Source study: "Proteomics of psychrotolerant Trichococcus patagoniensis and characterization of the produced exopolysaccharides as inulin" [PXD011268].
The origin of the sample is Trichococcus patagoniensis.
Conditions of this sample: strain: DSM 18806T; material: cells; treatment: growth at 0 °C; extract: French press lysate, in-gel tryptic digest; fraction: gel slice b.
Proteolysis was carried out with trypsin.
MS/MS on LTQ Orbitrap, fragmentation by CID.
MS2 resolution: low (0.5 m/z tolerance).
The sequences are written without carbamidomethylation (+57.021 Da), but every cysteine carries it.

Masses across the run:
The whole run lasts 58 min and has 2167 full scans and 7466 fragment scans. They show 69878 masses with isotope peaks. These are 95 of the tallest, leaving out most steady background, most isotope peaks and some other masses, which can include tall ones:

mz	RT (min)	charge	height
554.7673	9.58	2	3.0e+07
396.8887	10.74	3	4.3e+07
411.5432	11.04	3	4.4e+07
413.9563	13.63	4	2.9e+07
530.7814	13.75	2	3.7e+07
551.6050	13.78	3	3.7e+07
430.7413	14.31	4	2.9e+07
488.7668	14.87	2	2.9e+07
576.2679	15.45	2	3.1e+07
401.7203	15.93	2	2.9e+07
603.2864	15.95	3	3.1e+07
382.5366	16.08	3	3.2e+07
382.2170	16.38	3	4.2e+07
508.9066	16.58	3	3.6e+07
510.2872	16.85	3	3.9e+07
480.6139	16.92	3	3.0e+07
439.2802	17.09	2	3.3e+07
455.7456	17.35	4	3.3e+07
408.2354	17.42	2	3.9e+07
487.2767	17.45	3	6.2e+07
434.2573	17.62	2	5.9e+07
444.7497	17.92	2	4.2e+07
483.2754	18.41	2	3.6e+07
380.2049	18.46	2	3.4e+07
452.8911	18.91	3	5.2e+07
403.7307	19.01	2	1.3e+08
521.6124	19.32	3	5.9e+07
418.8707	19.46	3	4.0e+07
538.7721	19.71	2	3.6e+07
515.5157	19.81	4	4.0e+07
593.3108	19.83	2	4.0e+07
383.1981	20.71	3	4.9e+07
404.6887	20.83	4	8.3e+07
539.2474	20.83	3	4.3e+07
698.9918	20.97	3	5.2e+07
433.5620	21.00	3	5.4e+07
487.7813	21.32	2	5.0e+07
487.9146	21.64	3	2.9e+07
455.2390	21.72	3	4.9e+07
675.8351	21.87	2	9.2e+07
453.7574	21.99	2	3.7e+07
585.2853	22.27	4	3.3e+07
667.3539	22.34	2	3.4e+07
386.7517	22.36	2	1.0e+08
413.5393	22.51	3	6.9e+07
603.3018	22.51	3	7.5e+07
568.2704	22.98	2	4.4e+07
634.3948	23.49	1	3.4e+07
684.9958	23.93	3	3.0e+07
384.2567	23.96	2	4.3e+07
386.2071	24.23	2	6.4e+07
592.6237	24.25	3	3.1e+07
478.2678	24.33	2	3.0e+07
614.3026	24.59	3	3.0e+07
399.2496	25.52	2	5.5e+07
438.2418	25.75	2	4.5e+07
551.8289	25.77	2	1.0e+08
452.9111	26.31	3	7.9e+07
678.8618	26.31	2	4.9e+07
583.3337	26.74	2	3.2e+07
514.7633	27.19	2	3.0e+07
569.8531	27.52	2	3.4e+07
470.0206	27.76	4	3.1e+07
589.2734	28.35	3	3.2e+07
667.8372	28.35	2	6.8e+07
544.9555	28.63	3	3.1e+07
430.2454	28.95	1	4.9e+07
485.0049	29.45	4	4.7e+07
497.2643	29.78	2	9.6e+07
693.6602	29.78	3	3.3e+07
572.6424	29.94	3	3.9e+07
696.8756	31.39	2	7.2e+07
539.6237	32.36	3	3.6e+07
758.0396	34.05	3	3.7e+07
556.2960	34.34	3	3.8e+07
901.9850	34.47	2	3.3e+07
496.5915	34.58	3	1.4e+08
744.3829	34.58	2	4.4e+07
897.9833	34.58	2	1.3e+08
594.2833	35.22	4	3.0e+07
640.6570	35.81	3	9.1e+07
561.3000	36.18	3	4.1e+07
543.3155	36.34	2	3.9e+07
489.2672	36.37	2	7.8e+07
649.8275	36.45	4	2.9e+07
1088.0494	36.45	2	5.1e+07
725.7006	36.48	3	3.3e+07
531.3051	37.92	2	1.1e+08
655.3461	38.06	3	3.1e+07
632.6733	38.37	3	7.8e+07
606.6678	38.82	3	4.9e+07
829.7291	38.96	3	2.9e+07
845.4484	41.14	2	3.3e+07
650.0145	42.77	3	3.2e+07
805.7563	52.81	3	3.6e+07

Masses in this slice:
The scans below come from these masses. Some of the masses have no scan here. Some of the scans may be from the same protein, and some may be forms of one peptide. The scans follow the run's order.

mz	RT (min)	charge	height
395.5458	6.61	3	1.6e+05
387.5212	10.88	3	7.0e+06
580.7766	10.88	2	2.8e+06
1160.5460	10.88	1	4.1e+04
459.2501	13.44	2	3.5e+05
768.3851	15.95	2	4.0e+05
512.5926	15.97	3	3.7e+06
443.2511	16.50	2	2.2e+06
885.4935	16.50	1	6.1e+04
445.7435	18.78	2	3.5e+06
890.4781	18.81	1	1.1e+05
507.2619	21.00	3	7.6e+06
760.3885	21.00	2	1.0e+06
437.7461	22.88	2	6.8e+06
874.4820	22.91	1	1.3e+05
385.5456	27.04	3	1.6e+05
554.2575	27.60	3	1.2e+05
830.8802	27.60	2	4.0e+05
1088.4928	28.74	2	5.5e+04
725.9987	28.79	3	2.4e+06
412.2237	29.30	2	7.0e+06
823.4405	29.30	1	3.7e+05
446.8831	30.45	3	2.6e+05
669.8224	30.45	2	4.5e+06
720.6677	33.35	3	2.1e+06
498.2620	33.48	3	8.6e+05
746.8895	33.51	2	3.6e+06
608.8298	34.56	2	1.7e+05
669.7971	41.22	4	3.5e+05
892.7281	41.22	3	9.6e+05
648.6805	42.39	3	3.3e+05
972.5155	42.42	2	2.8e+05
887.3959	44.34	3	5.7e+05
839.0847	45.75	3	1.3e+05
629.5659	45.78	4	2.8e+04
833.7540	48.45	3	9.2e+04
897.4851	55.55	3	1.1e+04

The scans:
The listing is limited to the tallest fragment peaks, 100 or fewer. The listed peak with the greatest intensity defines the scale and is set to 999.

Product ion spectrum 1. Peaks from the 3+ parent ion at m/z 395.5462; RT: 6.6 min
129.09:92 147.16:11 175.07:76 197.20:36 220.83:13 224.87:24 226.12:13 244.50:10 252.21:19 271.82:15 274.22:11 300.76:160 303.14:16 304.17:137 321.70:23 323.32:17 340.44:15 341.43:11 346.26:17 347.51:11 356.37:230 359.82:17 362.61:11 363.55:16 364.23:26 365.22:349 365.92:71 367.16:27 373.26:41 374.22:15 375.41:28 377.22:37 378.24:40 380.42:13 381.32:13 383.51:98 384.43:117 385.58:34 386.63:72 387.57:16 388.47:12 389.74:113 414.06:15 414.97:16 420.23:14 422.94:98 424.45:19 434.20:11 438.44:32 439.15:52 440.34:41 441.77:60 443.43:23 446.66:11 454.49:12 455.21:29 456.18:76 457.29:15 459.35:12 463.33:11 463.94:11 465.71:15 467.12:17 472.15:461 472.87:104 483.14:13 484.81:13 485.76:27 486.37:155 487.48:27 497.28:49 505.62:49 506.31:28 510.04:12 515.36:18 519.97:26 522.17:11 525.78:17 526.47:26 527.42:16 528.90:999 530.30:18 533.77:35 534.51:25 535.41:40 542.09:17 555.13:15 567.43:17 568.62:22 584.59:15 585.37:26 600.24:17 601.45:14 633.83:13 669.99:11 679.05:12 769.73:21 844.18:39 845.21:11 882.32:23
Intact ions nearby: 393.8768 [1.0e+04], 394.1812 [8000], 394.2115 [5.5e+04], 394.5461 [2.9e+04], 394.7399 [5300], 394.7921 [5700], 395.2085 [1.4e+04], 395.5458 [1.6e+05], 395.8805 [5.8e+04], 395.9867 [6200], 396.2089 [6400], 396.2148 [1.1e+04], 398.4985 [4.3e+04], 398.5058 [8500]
Proposed sequence: KLVDECHKR
Probability: 0.99
Labelled peaks:
- y1, 175.07
- y4^2, 300.76
- y5-H2O^2, 356.37
- y5^2, 365.22
- b6^2, 373.26
- prec-H2O^3, 389.74
- y6^2, 422.94
- b7^2, 441.77
- b4, 456.18
- b4 13C, 457.29
- y7^2, 472.15
- y8^2, 528.90
- b5, 585.37
- b7, 882.32

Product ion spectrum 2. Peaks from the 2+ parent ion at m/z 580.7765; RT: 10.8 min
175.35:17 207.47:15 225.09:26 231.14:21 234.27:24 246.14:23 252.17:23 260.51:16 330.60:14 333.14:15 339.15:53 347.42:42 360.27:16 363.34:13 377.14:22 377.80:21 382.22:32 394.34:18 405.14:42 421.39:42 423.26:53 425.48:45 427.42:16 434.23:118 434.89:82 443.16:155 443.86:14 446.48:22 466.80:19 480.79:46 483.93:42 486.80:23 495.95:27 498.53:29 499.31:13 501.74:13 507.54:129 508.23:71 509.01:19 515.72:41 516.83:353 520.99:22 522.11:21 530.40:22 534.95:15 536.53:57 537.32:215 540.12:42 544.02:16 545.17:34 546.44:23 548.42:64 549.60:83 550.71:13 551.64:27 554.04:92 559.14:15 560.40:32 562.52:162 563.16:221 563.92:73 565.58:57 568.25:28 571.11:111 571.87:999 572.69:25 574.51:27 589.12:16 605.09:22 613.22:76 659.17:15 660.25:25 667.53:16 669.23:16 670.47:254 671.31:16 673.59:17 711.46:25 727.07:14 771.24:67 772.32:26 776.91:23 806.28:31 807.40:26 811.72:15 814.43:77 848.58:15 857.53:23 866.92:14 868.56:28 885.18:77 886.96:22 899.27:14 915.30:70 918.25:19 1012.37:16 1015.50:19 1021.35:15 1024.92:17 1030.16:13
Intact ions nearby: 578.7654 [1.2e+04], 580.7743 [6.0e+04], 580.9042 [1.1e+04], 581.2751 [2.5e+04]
Proposed sequence: GAFNTGEHTAR
Probability: 0.99
Labelled peaks:
- y2, 246.14
- y8-H2O^2, 434.23
- y8^2, 443.16
- y9^2, 516.83
- prec-H2O^2, 571.87
- y5, 613.22
- b7-NH3, 660.25
- y6, 670.47
- y6 13C, 671.31
- y7, 771.24
- y7 13C, 772.32
- b8, 814.43
- b9, 915.30

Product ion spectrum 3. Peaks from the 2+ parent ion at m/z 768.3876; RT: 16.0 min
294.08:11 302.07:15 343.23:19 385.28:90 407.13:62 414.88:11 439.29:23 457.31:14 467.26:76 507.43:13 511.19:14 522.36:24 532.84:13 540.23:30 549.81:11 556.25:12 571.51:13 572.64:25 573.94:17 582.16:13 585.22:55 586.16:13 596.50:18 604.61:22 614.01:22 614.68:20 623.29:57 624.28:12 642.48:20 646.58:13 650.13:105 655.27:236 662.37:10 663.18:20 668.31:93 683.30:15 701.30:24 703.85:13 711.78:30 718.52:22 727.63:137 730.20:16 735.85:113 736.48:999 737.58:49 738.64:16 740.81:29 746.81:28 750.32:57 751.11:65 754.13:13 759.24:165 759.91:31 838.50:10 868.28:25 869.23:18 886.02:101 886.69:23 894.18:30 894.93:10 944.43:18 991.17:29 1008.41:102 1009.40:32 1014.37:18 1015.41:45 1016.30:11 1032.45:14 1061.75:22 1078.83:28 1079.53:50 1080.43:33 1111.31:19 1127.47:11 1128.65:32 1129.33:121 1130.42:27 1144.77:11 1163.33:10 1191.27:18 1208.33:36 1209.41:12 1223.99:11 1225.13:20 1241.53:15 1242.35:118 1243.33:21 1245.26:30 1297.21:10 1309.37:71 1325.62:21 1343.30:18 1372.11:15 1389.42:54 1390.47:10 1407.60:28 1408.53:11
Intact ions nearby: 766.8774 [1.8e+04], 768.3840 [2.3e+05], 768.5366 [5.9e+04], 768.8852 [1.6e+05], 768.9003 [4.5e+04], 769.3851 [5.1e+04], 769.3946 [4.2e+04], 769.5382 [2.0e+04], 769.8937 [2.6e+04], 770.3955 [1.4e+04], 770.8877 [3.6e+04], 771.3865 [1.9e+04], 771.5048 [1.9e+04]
Proposed sequence: LLTEANEDKDIM(ox)K
Probability: 0.99
Labelled peaks:
- y3, 407.13
- y9^2, 540.23
- y10^2, 604.61
- y5, 650.13
- y11^2, 655.27
- y12^2, 711.78
- prec-H2O^2, 759.24
- b8-H2O, 868.28
- b8, 886.02
- y7, 894.18
- y8-NH3, 991.17
- y8, 1008.41
- y8 13C, 1009.40
- b10, 1129.33
- b10 13C, 1130.42
- y10, 1208.33
- y10 13C, 1209.41
- b11, 1242.35
- b11 13C, 1243.33
- y11, 1309.37
- b12, 1389.42
- b12 13C, 1390.47

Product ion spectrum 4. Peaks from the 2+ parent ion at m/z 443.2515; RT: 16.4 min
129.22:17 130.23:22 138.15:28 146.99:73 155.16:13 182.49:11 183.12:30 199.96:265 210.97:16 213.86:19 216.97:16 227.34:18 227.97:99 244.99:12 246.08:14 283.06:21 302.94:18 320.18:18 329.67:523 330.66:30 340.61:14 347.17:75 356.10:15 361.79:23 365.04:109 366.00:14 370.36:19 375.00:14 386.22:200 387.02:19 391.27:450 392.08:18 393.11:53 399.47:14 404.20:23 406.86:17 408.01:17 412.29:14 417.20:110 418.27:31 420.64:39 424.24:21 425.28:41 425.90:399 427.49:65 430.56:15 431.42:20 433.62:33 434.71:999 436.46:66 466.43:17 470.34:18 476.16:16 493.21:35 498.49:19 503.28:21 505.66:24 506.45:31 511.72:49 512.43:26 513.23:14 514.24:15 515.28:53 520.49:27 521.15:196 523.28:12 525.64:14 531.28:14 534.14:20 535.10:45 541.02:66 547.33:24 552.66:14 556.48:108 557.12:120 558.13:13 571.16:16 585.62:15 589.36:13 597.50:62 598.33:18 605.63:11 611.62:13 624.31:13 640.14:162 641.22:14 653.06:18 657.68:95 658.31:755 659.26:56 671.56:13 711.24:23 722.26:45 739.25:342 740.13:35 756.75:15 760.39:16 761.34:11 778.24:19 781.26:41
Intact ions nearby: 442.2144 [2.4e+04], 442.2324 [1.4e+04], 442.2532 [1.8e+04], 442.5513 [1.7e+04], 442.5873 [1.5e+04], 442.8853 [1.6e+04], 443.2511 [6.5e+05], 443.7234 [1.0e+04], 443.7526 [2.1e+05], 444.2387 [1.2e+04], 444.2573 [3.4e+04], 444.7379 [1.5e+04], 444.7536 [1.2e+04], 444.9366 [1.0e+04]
Proposed sequence: NLHQFVK
Probability: 0.99
Labelled peaks:
- y1, 146.99
- a2, 199.96
- b2, 227.97
- y5^2, 329.67
- b3-H2O, 347.17
- b3, 365.04
- b3 13C, 366.00
- y6^2, 386.22
- y3, 393.11
- b4, 493.21
- y4, 521.15
- b5, 640.14
- y5, 658.31
- y5 13C, 659.26
- a6, 711.24
- b6-NH3, 722.26
- b6, 739.25
- b6 13C, 740.13

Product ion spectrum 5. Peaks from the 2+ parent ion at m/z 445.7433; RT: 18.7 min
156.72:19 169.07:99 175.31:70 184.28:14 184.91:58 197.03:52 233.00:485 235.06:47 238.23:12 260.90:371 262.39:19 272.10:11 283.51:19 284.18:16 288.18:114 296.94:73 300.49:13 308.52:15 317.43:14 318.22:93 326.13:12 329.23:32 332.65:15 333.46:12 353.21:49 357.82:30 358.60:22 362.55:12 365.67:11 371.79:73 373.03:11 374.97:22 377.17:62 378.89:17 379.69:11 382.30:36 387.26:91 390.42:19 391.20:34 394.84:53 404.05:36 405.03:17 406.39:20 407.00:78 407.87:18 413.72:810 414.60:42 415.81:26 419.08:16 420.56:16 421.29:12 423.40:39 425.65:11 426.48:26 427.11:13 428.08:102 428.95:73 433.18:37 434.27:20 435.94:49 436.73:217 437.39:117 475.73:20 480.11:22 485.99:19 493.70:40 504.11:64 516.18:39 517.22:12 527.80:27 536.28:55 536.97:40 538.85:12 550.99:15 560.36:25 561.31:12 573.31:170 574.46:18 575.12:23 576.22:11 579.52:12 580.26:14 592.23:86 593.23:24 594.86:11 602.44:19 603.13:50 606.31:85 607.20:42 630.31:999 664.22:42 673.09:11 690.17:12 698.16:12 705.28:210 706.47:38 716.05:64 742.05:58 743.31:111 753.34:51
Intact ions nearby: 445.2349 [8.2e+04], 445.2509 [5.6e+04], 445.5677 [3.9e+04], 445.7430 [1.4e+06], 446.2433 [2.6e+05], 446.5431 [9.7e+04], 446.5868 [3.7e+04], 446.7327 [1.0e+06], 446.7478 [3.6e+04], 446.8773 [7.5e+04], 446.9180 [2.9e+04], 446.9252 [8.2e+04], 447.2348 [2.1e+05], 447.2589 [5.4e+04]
Proposed sequence: M(ox)LGGEVIR
Probability: 0.99
Labelled peaks:
- a2, 233.00
- b2, 260.90
- y2, 288.18
- b3, 318.22
- y3, 387.26
- prec-H2O^2, 436.73
- b5, 504.11
- y5, 573.31
- y5 13C, 574.46
- b6, 603.13
- y6, 630.31
- y7, 743.31

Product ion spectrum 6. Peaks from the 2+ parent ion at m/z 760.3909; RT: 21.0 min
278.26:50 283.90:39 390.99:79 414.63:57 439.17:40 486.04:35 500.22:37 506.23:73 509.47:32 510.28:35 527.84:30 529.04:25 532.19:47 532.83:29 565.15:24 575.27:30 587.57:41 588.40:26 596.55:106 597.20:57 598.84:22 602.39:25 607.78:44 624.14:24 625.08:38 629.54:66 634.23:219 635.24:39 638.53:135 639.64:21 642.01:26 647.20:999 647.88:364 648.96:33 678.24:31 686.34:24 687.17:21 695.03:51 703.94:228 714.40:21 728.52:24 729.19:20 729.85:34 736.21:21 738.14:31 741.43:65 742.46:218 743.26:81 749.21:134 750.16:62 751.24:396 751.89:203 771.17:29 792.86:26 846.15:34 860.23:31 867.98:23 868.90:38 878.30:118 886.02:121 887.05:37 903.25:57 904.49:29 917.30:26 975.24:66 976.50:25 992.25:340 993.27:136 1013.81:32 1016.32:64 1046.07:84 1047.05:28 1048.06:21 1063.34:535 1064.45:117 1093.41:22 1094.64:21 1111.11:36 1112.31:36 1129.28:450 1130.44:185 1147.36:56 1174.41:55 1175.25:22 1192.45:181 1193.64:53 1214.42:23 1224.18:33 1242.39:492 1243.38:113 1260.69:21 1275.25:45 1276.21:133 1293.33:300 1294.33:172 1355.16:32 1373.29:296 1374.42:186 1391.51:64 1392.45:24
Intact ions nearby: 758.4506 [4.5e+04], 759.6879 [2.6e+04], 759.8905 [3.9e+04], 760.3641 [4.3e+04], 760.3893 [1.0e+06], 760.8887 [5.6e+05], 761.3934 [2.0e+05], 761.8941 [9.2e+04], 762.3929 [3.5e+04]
Against scan 3, this peptide measures about 15.99 Da lighter. The peaks in common include scan 3's b8, b10 and b11. Shifted by that mass: scan 3's b12 to 1373.29, y3 to 390.99, y5 to 634.23, y7 to 878.30, y8 to 992.25.
Proposed sequence: LLTEANEDKDIMK
Probability: 0.99
Labelled peaks:
- y3, 390.99
- b4-H2O, 439.17
- y4, 506.23
- y10^2, 596.55
- b6-H2O, 624.14
- b6-NH3, 625.08
- y5, 634.23
- y5 13C, 635.24
- b6, 642.01
- y11^2, 647.20
- y12^2, 703.94
- y6, 749.21
- y6 13C, 750.16
- prec-H2O^2, 751.24
- b7, 771.17
- y7-H2O, 860.23
- y7, 878.30
- b8, 886.02
- b8 13C, 887.05
- y8-NH3, 975.24
- y8, 992.25
- y8 13C, 993.27
- y9, 1063.34
- y9 13C, 1064.45
- b10-NH3, 1112.31
- b10, 1129.28
- b10 13C, 1130.44
- y10-H2O, 1174.41
- y10, 1192.45
- y10 13C, 1193.64
- b11, 1242.39
- b11 13C, 1243.38
- y11, 1293.33
- y11 13C, 1294.33
- b12, 1373.29
- b12 13C, 1374.42

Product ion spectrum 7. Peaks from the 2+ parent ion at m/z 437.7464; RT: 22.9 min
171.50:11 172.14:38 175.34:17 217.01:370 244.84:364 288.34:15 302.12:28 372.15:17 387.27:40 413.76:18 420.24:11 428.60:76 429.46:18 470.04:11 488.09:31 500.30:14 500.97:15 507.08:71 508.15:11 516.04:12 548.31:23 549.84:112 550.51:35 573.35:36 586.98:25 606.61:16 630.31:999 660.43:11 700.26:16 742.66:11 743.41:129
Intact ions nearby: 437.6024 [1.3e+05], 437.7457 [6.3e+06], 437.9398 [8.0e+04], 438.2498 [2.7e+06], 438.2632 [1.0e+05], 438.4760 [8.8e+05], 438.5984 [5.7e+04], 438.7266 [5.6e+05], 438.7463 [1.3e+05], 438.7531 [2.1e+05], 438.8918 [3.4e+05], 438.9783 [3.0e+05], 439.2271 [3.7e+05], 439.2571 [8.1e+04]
Against scan 5, this peptide measures about 15.99 Da lighter. Recurring here: that scan's y3, y5, y6 and y7. Moved by the same mass: scan 5's b2 to 244.84, b3 to 302.12, b5 to 488.09.
Proposed sequence: MLGGEVIR
Probability: 0.99
Labelled peaks:
- a2, 217.01
- b2, 244.84
- b3, 302.12
- y3, 387.27
- prec-H2O^2, 428.60
- b5, 488.09
- y5, 573.35
- y6, 630.31
- y7, 743.41

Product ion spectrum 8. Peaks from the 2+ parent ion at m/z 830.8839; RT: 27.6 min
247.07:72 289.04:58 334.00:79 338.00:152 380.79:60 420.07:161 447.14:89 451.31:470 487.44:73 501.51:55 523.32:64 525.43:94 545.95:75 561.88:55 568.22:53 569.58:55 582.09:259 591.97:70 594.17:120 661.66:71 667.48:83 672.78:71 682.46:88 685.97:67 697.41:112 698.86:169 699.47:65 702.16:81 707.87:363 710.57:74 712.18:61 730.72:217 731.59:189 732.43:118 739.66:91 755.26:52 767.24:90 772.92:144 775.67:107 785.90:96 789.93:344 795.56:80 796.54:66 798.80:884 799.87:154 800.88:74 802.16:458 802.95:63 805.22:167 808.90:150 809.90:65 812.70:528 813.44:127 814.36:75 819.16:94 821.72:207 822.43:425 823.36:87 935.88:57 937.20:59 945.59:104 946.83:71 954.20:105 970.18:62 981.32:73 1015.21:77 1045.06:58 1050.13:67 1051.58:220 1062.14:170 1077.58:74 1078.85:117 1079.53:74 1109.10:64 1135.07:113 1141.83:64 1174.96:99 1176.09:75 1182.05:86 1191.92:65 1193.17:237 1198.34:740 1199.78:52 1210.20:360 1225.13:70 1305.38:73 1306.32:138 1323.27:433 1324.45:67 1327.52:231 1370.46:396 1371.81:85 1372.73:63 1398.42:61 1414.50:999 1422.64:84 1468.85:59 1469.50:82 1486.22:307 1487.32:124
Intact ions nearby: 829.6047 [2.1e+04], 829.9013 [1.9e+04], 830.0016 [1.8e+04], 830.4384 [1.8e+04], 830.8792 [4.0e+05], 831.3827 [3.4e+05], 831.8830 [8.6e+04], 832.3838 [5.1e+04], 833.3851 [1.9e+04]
Proposed sequence: M(ox)VSEM(ox)NNQLMLYR
Probability: 0.99
Labelled peaks:
- b2, 247.07
- b3, 334.00
- y2, 338.00
- y3, 451.31
- y4, 582.09
- b5-H2O, 591.97
- y11^2, 707.87
- prec-H2O^2, 821.72
- y7, 937.20
- y8, 1051.58
- b9-NH3, 1062.14
- b10-NH3, 1193.17
- y9, 1198.34
- b10, 1210.20
- b11-H2O, 1305.38
- b11-NH3, 1306.32
- b11, 1323.27
- b11 13C, 1324.45
- y10, 1327.52
- y11, 1414.50
- b12-NH3, 1469.50
- b12, 1486.22
- b12 13C, 1487.32

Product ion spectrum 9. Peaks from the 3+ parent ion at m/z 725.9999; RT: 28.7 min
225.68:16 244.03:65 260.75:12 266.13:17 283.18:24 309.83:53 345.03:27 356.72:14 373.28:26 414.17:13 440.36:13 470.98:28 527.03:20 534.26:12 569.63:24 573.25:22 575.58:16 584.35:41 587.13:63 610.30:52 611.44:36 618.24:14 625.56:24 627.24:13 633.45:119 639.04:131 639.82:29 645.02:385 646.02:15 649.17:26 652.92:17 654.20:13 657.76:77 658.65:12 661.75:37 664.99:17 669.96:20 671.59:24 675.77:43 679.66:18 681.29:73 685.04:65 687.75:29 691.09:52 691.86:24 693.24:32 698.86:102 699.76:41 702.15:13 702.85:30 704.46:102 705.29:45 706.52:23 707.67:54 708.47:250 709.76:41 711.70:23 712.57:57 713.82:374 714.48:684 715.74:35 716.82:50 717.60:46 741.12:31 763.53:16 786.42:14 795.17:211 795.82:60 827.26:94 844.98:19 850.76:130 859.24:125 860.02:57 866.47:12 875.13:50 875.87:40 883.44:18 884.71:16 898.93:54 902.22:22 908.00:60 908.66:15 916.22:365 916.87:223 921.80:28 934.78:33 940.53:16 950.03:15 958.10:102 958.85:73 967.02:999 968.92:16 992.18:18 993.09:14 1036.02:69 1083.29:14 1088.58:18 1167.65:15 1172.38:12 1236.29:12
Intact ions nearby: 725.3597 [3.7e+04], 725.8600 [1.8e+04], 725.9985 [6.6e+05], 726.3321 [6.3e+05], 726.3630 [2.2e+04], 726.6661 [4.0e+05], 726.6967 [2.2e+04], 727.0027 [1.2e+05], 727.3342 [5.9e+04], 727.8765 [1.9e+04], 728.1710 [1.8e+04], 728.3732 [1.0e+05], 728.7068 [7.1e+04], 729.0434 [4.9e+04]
Proposed sequence: DQTNQM(ox)QFNILDSHDTPR
Probability: 0.99
Labelled peaks:
- b2, 244.03
- b3, 345.03
- y3, 373.28
- y10^2, 584.35
- b5, 587.13
- y16-H2O^3, 639.04
- y16^3, 645.02
- y11^2, 657.76
- y13^2, 795.17
- y7, 827.26
- y14-NH3^2 or y14-H2O^2, 850.76
- y14^2, 859.24
- y15^2, 916.22
- y16-H2O^2, 958.10
- y16^2, 967.02

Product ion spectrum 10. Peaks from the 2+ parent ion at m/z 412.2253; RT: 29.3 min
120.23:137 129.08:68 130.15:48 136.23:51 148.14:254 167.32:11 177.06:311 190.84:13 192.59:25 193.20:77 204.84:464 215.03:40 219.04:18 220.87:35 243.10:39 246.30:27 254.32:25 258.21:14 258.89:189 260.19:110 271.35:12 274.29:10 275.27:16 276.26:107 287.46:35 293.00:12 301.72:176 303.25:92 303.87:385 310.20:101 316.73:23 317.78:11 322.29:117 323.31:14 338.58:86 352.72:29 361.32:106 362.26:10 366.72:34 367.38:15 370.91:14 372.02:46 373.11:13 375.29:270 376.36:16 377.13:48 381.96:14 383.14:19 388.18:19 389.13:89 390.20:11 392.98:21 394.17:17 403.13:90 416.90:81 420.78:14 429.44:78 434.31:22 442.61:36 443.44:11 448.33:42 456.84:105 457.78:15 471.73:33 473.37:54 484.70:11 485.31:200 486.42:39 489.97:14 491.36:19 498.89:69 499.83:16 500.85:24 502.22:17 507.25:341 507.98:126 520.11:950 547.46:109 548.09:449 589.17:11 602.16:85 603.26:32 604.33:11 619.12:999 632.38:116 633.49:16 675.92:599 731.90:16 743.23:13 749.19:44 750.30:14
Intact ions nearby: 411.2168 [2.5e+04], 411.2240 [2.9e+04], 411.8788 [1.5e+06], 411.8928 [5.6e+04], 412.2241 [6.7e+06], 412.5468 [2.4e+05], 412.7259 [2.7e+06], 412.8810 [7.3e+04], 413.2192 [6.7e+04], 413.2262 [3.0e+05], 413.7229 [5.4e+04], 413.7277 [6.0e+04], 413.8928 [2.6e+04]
Proposed sequence: GFVLMKE
Probability: 0.90
Labelled peaks:
- a2, 177.06
- b2, 204.84
- y2-NH3, 258.89
- b3, 303.87
- y5^2, 310.20
- b6^2, 338.58
- y3-H2O or a4, 389.13
- prec-H2O^2, 403.13
- b4, 416.90
- y4, 520.11
- b5, 548.09
- y5-NH3, 602.16
- y5-NH3 13C, 603.26
- y5, 619.12
- y6-NH3, 749.19
- y6-NH3 13C, 750.30

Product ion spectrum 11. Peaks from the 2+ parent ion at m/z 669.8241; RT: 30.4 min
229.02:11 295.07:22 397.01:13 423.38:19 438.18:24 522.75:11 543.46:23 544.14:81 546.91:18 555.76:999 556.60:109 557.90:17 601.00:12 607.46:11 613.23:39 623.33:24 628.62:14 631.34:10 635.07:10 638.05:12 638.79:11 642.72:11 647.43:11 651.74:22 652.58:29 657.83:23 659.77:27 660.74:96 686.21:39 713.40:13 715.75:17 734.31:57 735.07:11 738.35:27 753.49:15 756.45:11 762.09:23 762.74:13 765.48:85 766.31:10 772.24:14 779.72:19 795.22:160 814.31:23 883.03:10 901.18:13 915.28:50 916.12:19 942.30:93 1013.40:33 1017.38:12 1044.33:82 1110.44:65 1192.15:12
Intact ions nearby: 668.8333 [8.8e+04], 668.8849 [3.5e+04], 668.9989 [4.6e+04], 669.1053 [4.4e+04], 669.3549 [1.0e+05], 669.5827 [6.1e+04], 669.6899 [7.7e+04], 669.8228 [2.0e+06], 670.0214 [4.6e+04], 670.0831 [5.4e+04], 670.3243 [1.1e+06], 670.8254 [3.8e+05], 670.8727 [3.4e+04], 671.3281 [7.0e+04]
Proposed sequence: IDPAFGDAETFR
Probability: 0.99
Labelled peaks:
- b5, 544.14
- y10^2, 555.76
- y11^2, 613.23
- y5, 623.33
- prec-H2O^2, 660.74
- y6, 738.35
- y7, 795.22
- y8, 942.30
- y9, 1013.40
- y10, 1110.44

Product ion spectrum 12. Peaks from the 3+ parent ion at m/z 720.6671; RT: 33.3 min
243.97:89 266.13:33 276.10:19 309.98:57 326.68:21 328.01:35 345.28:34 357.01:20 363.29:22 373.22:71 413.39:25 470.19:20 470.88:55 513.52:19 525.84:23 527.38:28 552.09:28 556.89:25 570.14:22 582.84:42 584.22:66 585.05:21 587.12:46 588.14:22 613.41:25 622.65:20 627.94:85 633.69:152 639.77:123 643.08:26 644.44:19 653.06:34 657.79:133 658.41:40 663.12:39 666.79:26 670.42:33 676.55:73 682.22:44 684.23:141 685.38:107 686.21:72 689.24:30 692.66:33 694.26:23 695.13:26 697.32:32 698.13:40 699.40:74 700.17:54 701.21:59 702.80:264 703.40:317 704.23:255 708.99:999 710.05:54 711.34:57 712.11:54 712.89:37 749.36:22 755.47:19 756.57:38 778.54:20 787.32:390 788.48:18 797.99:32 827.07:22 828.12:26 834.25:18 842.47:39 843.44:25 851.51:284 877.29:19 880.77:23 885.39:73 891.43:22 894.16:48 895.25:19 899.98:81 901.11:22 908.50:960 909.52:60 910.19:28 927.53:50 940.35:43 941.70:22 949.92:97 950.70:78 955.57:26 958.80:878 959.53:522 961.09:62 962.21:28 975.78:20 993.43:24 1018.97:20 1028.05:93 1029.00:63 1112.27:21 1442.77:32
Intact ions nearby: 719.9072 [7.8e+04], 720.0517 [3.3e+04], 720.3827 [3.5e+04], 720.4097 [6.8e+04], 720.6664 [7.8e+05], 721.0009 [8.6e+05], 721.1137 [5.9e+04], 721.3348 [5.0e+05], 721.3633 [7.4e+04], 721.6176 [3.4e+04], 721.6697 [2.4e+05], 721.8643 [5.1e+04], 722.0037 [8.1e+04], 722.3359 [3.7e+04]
Compared with scan 9, this peptide measures about 16.00 Da lighter. Recurring here: scan 9's b2, b3, b5, y3 and y11^2. Shifted by that mass, divided by the ion's charge: scan 9's y13^2 to 787.32, y14^2 to 851.51, y15^2 to 908.50, y16^2 to 958.80, y16^3 to 639.77.
Proposed sequence: DQTNQMQFNILDSHDTPR
Probability: 0.99
Labelled peaks:
- b2, 243.97
- b3, 345.28
- y3, 373.22
- y4-H2O, 470.19
- y9^2, 527.38
- b5, 587.12
- b5 13C, 588.14
- y16-H2O^3, 633.69
- y16^3, 639.77
- y11^2, 657.79
- b6-NH3, 701.21
- y13^2, 787.32
- y14^2, 851.51
- y15^2, 908.50
- y8, 940.35
- y16-H2O^2, 949.92
- y16^2, 958.80
- y12, 1442.77

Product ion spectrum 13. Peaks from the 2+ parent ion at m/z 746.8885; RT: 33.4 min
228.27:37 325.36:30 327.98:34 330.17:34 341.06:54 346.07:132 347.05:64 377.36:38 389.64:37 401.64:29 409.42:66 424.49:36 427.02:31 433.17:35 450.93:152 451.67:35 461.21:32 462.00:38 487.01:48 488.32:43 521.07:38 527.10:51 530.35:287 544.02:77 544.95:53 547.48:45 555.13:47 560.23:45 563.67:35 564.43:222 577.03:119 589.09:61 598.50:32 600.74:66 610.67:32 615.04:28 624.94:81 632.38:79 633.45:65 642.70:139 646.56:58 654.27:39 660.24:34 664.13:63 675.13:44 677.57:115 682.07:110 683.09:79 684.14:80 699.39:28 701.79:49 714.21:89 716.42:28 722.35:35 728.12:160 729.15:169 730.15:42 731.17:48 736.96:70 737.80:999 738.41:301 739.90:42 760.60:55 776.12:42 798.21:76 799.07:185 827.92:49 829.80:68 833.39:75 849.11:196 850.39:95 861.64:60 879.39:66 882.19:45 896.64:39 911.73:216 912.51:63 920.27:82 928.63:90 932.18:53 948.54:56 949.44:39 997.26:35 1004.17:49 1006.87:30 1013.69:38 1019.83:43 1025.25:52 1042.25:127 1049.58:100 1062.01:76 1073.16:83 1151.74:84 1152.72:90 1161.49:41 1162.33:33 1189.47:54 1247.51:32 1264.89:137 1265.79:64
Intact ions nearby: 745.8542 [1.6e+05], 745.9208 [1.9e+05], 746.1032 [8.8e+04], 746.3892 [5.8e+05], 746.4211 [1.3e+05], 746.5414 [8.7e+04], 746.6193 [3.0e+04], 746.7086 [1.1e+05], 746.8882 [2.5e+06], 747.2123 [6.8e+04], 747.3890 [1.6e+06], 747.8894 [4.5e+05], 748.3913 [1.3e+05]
Proposed sequence: QVSEESGVIIFER
Probability: 0.99
Labelled peaks:
- b4-NH3, 427.02
- y3-H2O, 433.17
- y3, 450.93
- b5-H2O, 555.13
- y4, 564.43
- y5, 677.57
- prec-H2O^2, 737.80
- b8-H2O, 798.21
- y7, 833.39
- y8, 920.27
- b10, 1042.25
- y9, 1049.58
- b11, 1189.47
- y11-H2O, 1247.51

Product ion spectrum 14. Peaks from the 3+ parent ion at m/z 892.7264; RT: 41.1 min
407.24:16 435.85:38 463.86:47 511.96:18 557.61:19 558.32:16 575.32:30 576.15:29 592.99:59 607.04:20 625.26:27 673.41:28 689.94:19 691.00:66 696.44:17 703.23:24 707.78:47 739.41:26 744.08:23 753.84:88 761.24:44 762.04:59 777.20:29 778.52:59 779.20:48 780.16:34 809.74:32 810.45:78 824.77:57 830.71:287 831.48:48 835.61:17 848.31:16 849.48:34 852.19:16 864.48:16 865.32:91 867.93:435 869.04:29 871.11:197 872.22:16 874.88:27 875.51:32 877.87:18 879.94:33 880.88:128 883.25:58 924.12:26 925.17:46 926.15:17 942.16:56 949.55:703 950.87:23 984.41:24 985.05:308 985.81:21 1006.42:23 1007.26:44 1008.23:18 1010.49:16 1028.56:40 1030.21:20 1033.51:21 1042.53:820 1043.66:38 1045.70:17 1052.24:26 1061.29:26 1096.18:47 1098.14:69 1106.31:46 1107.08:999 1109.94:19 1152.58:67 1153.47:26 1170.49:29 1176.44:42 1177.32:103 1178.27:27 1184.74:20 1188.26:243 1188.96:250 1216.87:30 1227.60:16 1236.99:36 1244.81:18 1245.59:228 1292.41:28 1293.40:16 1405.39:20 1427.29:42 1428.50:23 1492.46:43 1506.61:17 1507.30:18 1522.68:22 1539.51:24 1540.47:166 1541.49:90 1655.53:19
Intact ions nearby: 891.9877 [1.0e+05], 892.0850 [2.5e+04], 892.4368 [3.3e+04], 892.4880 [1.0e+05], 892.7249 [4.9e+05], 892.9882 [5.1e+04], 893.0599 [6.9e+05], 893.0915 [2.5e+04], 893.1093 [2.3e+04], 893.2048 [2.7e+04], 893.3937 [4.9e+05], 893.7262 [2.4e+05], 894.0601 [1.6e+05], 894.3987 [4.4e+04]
Proposed sequence: GENYEDAYDITYDVFAANPHM(ox)PK
Probability: 0.99
Labelled peaks:
- y5, 625.26
- y12^2, 703.23
- y6, 739.41
- y13^2, 753.84
- b7-H2O, 761.24
- b7, 779.20
- y21^3, 830.71
- y15^2, 867.93
- y16^2, 949.55
- y17^2, 985.05
- y9, 1028.56
- y18^2, 1042.53
- y19^2, 1107.08
- b10, 1170.49
- y20^2, 1188.96
- y21^2, 1245.59

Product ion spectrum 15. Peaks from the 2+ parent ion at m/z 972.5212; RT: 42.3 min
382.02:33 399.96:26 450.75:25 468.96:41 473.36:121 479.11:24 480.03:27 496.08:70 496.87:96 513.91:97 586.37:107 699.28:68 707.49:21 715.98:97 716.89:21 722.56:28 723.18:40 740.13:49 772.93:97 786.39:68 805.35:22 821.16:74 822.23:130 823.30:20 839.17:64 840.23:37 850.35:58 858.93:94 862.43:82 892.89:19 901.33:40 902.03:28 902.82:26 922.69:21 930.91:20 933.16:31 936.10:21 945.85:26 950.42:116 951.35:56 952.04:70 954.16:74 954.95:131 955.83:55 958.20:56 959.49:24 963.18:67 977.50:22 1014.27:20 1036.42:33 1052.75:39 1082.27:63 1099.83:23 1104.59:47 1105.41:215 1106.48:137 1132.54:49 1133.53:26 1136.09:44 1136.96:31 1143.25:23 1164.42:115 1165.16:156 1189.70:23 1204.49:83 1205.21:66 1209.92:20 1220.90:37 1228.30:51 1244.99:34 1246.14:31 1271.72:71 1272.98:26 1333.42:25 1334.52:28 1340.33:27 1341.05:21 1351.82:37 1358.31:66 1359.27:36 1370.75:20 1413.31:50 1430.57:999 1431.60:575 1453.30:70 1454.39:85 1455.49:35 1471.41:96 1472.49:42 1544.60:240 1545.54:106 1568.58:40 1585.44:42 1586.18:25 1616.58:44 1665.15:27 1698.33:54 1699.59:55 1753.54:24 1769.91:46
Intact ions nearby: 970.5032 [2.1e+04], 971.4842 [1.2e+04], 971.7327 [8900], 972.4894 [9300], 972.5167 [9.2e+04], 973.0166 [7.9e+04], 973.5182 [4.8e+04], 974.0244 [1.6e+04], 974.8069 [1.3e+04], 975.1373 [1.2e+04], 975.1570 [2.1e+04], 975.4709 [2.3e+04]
Proposed sequence: LNTANPEVQDYLLNIAR
Probability: 0.99
Labelled peaks:
- b4-H2O, 382.02
- b4, 399.96
- y4, 473.36
- b5-H2O, 496.08
- b5-NH3, 496.87
- b5, 513.91
- y5, 586.37
- y6, 699.28
- y12^2, 715.98
- b7-NH3, 723.18
- b7, 740.13
- y13^2, 772.93
- b8-H2O, 821.16
- b8-NH3, 822.23
- b8-NH3 13C, 823.30
- b8, 839.17
- b8 13C, 840.23
- y15^2, 858.93
- y7, 862.43
- b9-NH3, 950.42
- b9-NH3 13C, 951.35
- y8-H2O, 959.49
- y8, 977.50
- b10, 1082.27
- y9, 1105.41
- y9 13C, 1106.48
- y10, 1204.49
- b11-NH3, 1228.30
- y11, 1333.42
- y12, 1430.57
- y12 13C, 1431.60
- b13-NH3, 1454.39
- b13-NH3 13C, 1455.49
- b13, 1471.41
- b13 13C, 1472.49
- y13, 1544.60
- y13 13C, 1545.54
- b14-NH3, 1568.58
- b16, 1769.91

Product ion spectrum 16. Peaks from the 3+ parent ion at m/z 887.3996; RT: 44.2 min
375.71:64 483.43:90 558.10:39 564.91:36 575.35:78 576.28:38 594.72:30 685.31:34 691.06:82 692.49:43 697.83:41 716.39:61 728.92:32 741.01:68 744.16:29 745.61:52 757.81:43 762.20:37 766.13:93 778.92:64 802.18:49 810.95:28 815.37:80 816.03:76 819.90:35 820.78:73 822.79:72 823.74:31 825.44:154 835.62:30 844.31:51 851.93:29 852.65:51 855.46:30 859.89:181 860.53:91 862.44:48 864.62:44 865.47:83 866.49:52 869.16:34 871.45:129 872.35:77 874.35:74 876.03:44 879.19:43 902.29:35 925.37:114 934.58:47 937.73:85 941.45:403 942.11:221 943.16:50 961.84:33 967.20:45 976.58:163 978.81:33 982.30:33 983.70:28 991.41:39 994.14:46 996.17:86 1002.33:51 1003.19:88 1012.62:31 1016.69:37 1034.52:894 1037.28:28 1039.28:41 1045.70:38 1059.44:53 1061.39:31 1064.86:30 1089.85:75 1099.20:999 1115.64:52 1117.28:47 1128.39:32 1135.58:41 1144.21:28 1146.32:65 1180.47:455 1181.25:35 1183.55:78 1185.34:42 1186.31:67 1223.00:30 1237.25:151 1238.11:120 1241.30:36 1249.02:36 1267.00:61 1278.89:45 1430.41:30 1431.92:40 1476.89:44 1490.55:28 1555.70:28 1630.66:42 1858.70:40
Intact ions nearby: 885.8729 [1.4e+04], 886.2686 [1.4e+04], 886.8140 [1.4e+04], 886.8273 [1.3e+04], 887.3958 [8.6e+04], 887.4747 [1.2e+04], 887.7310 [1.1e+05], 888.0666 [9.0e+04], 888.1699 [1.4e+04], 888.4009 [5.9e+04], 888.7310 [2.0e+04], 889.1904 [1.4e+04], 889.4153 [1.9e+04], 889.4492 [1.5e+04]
Relative to scan 14, the neutral mass is about 15.98 Da lighter. Moved by the same mass, divided by the ion's charge: that scan's y9 to 1012.62, y15^2 to 859.89, y16^2 to 941.45, y18^2 to 1034.52, y19^2 to 1099.20.
Proposed sequence: GENYEDAYDITYDVFAANPHMPK
Probability: 0.99
Labelled peaks:
- b6-NH3, 691.06
- b13-H2O^2, 766.13
- y15^2, 859.89
- y8, 865.47
- y8 13C, 866.49
- b8-NH3 or b16-H2O^2, 925.37
- y16^2, 941.45
- y9, 1012.62
- y18^2, 1034.52
- y19^2, 1099.20
- y20^2, 1180.47
- y21^2, 1237.25

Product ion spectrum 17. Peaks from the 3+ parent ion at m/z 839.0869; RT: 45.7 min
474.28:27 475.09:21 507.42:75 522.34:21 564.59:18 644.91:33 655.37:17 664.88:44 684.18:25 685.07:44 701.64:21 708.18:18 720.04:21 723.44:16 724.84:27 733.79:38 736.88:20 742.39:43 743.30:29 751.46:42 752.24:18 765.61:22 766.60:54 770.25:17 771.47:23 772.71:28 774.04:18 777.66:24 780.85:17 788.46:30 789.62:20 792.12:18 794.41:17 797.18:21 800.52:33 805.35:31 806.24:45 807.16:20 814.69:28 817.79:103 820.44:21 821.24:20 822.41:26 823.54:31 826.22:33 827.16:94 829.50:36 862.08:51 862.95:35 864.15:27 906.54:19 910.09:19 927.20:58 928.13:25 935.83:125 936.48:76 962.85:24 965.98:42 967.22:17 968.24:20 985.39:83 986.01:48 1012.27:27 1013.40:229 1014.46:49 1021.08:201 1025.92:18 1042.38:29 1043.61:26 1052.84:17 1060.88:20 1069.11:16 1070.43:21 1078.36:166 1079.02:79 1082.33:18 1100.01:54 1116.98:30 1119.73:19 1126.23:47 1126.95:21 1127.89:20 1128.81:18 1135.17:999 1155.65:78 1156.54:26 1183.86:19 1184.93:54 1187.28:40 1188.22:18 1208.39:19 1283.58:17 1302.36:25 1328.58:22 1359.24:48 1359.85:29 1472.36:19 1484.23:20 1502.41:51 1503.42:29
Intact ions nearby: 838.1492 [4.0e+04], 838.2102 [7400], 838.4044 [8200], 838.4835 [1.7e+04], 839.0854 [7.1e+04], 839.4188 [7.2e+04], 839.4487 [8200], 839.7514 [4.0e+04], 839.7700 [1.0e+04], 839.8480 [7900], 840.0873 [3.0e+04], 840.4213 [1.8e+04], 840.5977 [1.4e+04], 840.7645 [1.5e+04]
Proposed sequence: VM(ox)LDAVFNHIGDSSPQWQDVLK
Probability: 0.99
Labelled peaks:
- y13^2, 736.88
- y14^2, 805.35
- y16^2, 935.83
- y17^2, 985.39
- y8, 1013.40
- y8 13C, 1014.46
- y18^2 or b18^2, 1021.08
- y19^2, 1078.36
- y20^2, 1135.17
- b21^2, 1184.93
- y10, 1187.28
- y10 13C, 1188.22
- y11, 1302.36
- b14, 1502.41
- b14 13C, 1503.42

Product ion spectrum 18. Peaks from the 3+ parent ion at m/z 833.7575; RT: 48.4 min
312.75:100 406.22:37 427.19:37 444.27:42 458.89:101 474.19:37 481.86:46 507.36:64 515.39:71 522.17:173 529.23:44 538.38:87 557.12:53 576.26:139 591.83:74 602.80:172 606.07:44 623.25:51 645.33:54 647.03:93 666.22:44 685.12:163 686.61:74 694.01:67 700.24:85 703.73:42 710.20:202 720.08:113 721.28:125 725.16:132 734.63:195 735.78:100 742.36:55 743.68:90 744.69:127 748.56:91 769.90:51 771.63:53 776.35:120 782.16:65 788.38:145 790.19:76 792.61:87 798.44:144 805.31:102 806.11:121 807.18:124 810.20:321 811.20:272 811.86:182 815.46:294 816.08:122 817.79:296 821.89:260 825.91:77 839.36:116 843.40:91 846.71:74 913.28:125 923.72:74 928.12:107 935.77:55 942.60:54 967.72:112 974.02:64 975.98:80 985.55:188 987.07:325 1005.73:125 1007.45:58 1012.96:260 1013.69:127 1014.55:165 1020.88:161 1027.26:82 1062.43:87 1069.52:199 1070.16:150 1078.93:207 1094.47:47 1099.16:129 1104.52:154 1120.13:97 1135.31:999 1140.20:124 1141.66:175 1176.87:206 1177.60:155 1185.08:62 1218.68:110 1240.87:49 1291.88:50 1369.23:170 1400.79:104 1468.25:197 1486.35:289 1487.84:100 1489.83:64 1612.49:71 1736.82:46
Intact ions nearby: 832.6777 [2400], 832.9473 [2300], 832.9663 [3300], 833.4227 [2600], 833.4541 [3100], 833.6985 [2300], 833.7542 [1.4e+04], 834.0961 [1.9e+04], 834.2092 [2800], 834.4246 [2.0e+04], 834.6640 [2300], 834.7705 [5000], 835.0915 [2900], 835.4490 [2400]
Compared with scan 17, the neutral mass is about 15.99 Da lighter. Recurring here: scan 17's y14^2, y17^2 and y20^2.
Proposed sequence: VMLDAVFNHIGDSSPQWQDVLK
Probability: 0.99
Labelled peaks:
- y7^2, 458.89
- y4, 474.19
- y8^2, 507.36
- b13^2, 700.24
- b7, 776.35
- y6, 788.38
- b15^2, 792.61
- y14^2, 805.31
- y17^2, 985.55
- y8 or b18^2, 1013.69
- y18^2, 1020.88
- y19^2, 1078.93
- y20^2, 1135.31

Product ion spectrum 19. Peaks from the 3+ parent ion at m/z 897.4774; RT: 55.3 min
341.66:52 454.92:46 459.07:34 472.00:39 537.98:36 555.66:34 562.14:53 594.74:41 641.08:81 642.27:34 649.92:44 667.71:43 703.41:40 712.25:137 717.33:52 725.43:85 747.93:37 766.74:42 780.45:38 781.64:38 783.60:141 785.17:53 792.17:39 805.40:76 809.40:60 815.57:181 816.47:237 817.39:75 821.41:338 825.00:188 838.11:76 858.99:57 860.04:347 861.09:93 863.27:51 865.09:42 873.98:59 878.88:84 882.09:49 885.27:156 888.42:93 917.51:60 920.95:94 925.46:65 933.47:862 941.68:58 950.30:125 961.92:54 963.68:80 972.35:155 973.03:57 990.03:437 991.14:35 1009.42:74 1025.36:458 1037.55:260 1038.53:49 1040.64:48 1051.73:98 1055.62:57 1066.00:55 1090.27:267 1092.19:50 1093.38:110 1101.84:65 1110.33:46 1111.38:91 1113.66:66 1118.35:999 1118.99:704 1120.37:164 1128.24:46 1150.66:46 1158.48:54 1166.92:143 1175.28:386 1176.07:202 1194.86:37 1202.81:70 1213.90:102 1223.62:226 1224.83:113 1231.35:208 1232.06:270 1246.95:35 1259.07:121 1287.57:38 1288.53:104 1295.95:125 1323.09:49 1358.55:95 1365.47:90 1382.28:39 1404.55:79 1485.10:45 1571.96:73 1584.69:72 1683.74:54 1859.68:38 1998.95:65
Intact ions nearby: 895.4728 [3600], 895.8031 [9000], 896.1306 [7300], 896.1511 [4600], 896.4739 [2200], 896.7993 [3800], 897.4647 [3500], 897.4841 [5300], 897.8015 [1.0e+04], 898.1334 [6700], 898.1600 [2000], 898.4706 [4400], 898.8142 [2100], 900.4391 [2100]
Proposed sequence: VELIGEALFSNLADVSDGSVELERK
Probability: 0.99
Labelled peaks:
- b4, 454.92
- y8^2, 459.07
- b6, 641.08
- b6 13C, 642.27
- b7, 712.25
- y22^3, 783.60
- y15^2, 816.47
- y23^3, 821.41
- b8, 825.00
- y7 or y16^2, 860.04
- y17^2, 933.47
- b19-H2O^2, 950.30
- b9, 972.35
- y18^2, 990.03
- y19^2, 1025.36
- y20^2, 1090.27
- y21^2, 1118.35
- y22^2, 1175.28
- y23^2, 1232.06
- y24^2, 1295.95
- y13, 1404.55

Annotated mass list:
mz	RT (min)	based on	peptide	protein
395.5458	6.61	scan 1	KLVDECHKR	Glycosidase (A0A2T5INQ6)
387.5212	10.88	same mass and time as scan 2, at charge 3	GAFNTGEHTAR	Glycosidase (A0A2T5INQ6)
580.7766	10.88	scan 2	GAFNTGEHTAR	Glycosidase (A0A2T5INQ6)
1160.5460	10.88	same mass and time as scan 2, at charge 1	GAFNTGEHTAR	Glycosidase (A0A2T5INQ6)
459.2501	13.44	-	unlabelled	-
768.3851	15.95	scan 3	LLTEANEDKDIM(ox)K	Glycosidase (A0A2T5INQ6)
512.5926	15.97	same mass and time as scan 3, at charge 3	LLTEANEDKDIM(ox)K	Glycosidase (A0A2T5INQ6)
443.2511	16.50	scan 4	NLHQFVK	Glycosidase (A0A2T5INQ6)
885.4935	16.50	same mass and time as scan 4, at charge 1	NLHQFVK	Glycosidase (A0A2T5INQ6)
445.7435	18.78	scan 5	M(ox)LGGEVIR	Glycosidase (A0A2T5INQ6)
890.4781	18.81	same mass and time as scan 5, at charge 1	M(ox)LGGEVIR	Glycosidase (A0A2T5INQ6)
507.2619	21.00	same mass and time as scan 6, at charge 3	LLTEANEDKDIMK	Glycosidase (A0A2T5INQ6)
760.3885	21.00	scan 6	LLTEANEDKDIMK	Glycosidase (A0A2T5INQ6)
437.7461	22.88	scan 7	MLGGEVIR	Glycosidase (A0A2T5INQ6)
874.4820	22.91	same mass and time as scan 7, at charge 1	MLGGEVIR	Glycosidase (A0A2T5INQ6)
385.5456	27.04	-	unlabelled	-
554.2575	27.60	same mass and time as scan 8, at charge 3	M(ox)VSEM(ox)NNQLMLYR	Glycosidase (A0A2T5INQ6)
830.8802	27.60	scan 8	M(ox)VSEM(ox)NNQLMLYR	Glycosidase (A0A2T5INQ6)
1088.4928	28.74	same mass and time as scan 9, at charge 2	DQTNQM(ox)QFNILDSHDTPR	Glycosidase (A0A2T5INQ6)
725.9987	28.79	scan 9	DQTNQM(ox)QFNILDSHDTPR	Glycosidase (A0A2T5INQ6)
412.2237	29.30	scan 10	GFVLMKE	Glycosidase (A0A2T5INQ6)
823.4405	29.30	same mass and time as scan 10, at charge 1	GFVLMKE	Glycosidase (A0A2T5INQ6)
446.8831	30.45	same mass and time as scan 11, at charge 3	IDPAFGDAETFR	Glycosidase (A0A2T5INQ6)
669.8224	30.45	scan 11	IDPAFGDAETFR	Glycosidase (A0A2T5INQ6)
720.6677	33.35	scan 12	DQTNQMQFNILDSHDTPR	Glycosidase (A0A2T5INQ6)
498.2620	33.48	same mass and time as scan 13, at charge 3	QVSEESGVIIFER	Glycosidase (A0A2T5INQ6)
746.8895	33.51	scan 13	QVSEESGVIIFER	Glycosidase (A0A2T5INQ6)
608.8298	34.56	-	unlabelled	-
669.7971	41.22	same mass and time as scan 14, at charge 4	GENYEDAYDITYDVFAANPHM(ox)PK	Glycosidase (A0A2T5INQ6)
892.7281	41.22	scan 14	GENYEDAYDITYDVFAANPHM(ox)PK	Glycosidase (A0A2T5INQ6)
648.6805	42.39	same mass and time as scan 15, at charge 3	LNTANPEVQDYLLNIAR	Glycosidase (A0A2T5INQ6)
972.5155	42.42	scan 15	LNTANPEVQDYLLNIAR	Glycosidase (A0A2T5INQ6)
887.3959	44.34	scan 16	GENYEDAYDITYDVFAANPHMPK	Glycosidase (A0A2T5INQ6)
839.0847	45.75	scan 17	VM(ox)LDAVFNHIGDSSPQWQDVLK	Glycosidase (A0A2T5INQ6)
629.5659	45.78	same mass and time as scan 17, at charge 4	VM(ox)LDAVFNHIGDSSPQWQDVLK	Glycosidase (A0A2T5INQ6)
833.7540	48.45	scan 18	VMLDAVFNHIGDSSPQWQDVLK	Glycosidase (A0A2T5INQ6)
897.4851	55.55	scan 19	VELIGEALFSNLADVSDGSVELERK	Glycosidase (A0A2T5INQ6)

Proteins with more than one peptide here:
- Scans 1, 2, 3, 4, 5, 6, 7, 8, 9, 10, 11, 12, 13, 14, 15, 16, 17, 18 and 19: 14 peptides of Glycosidase (C8U37_104101, A0A2T5INQ6). These scans cover residues 218-238, 242-263, 286-325, 408-451, 496-502 and 524-587 of its 587 residues.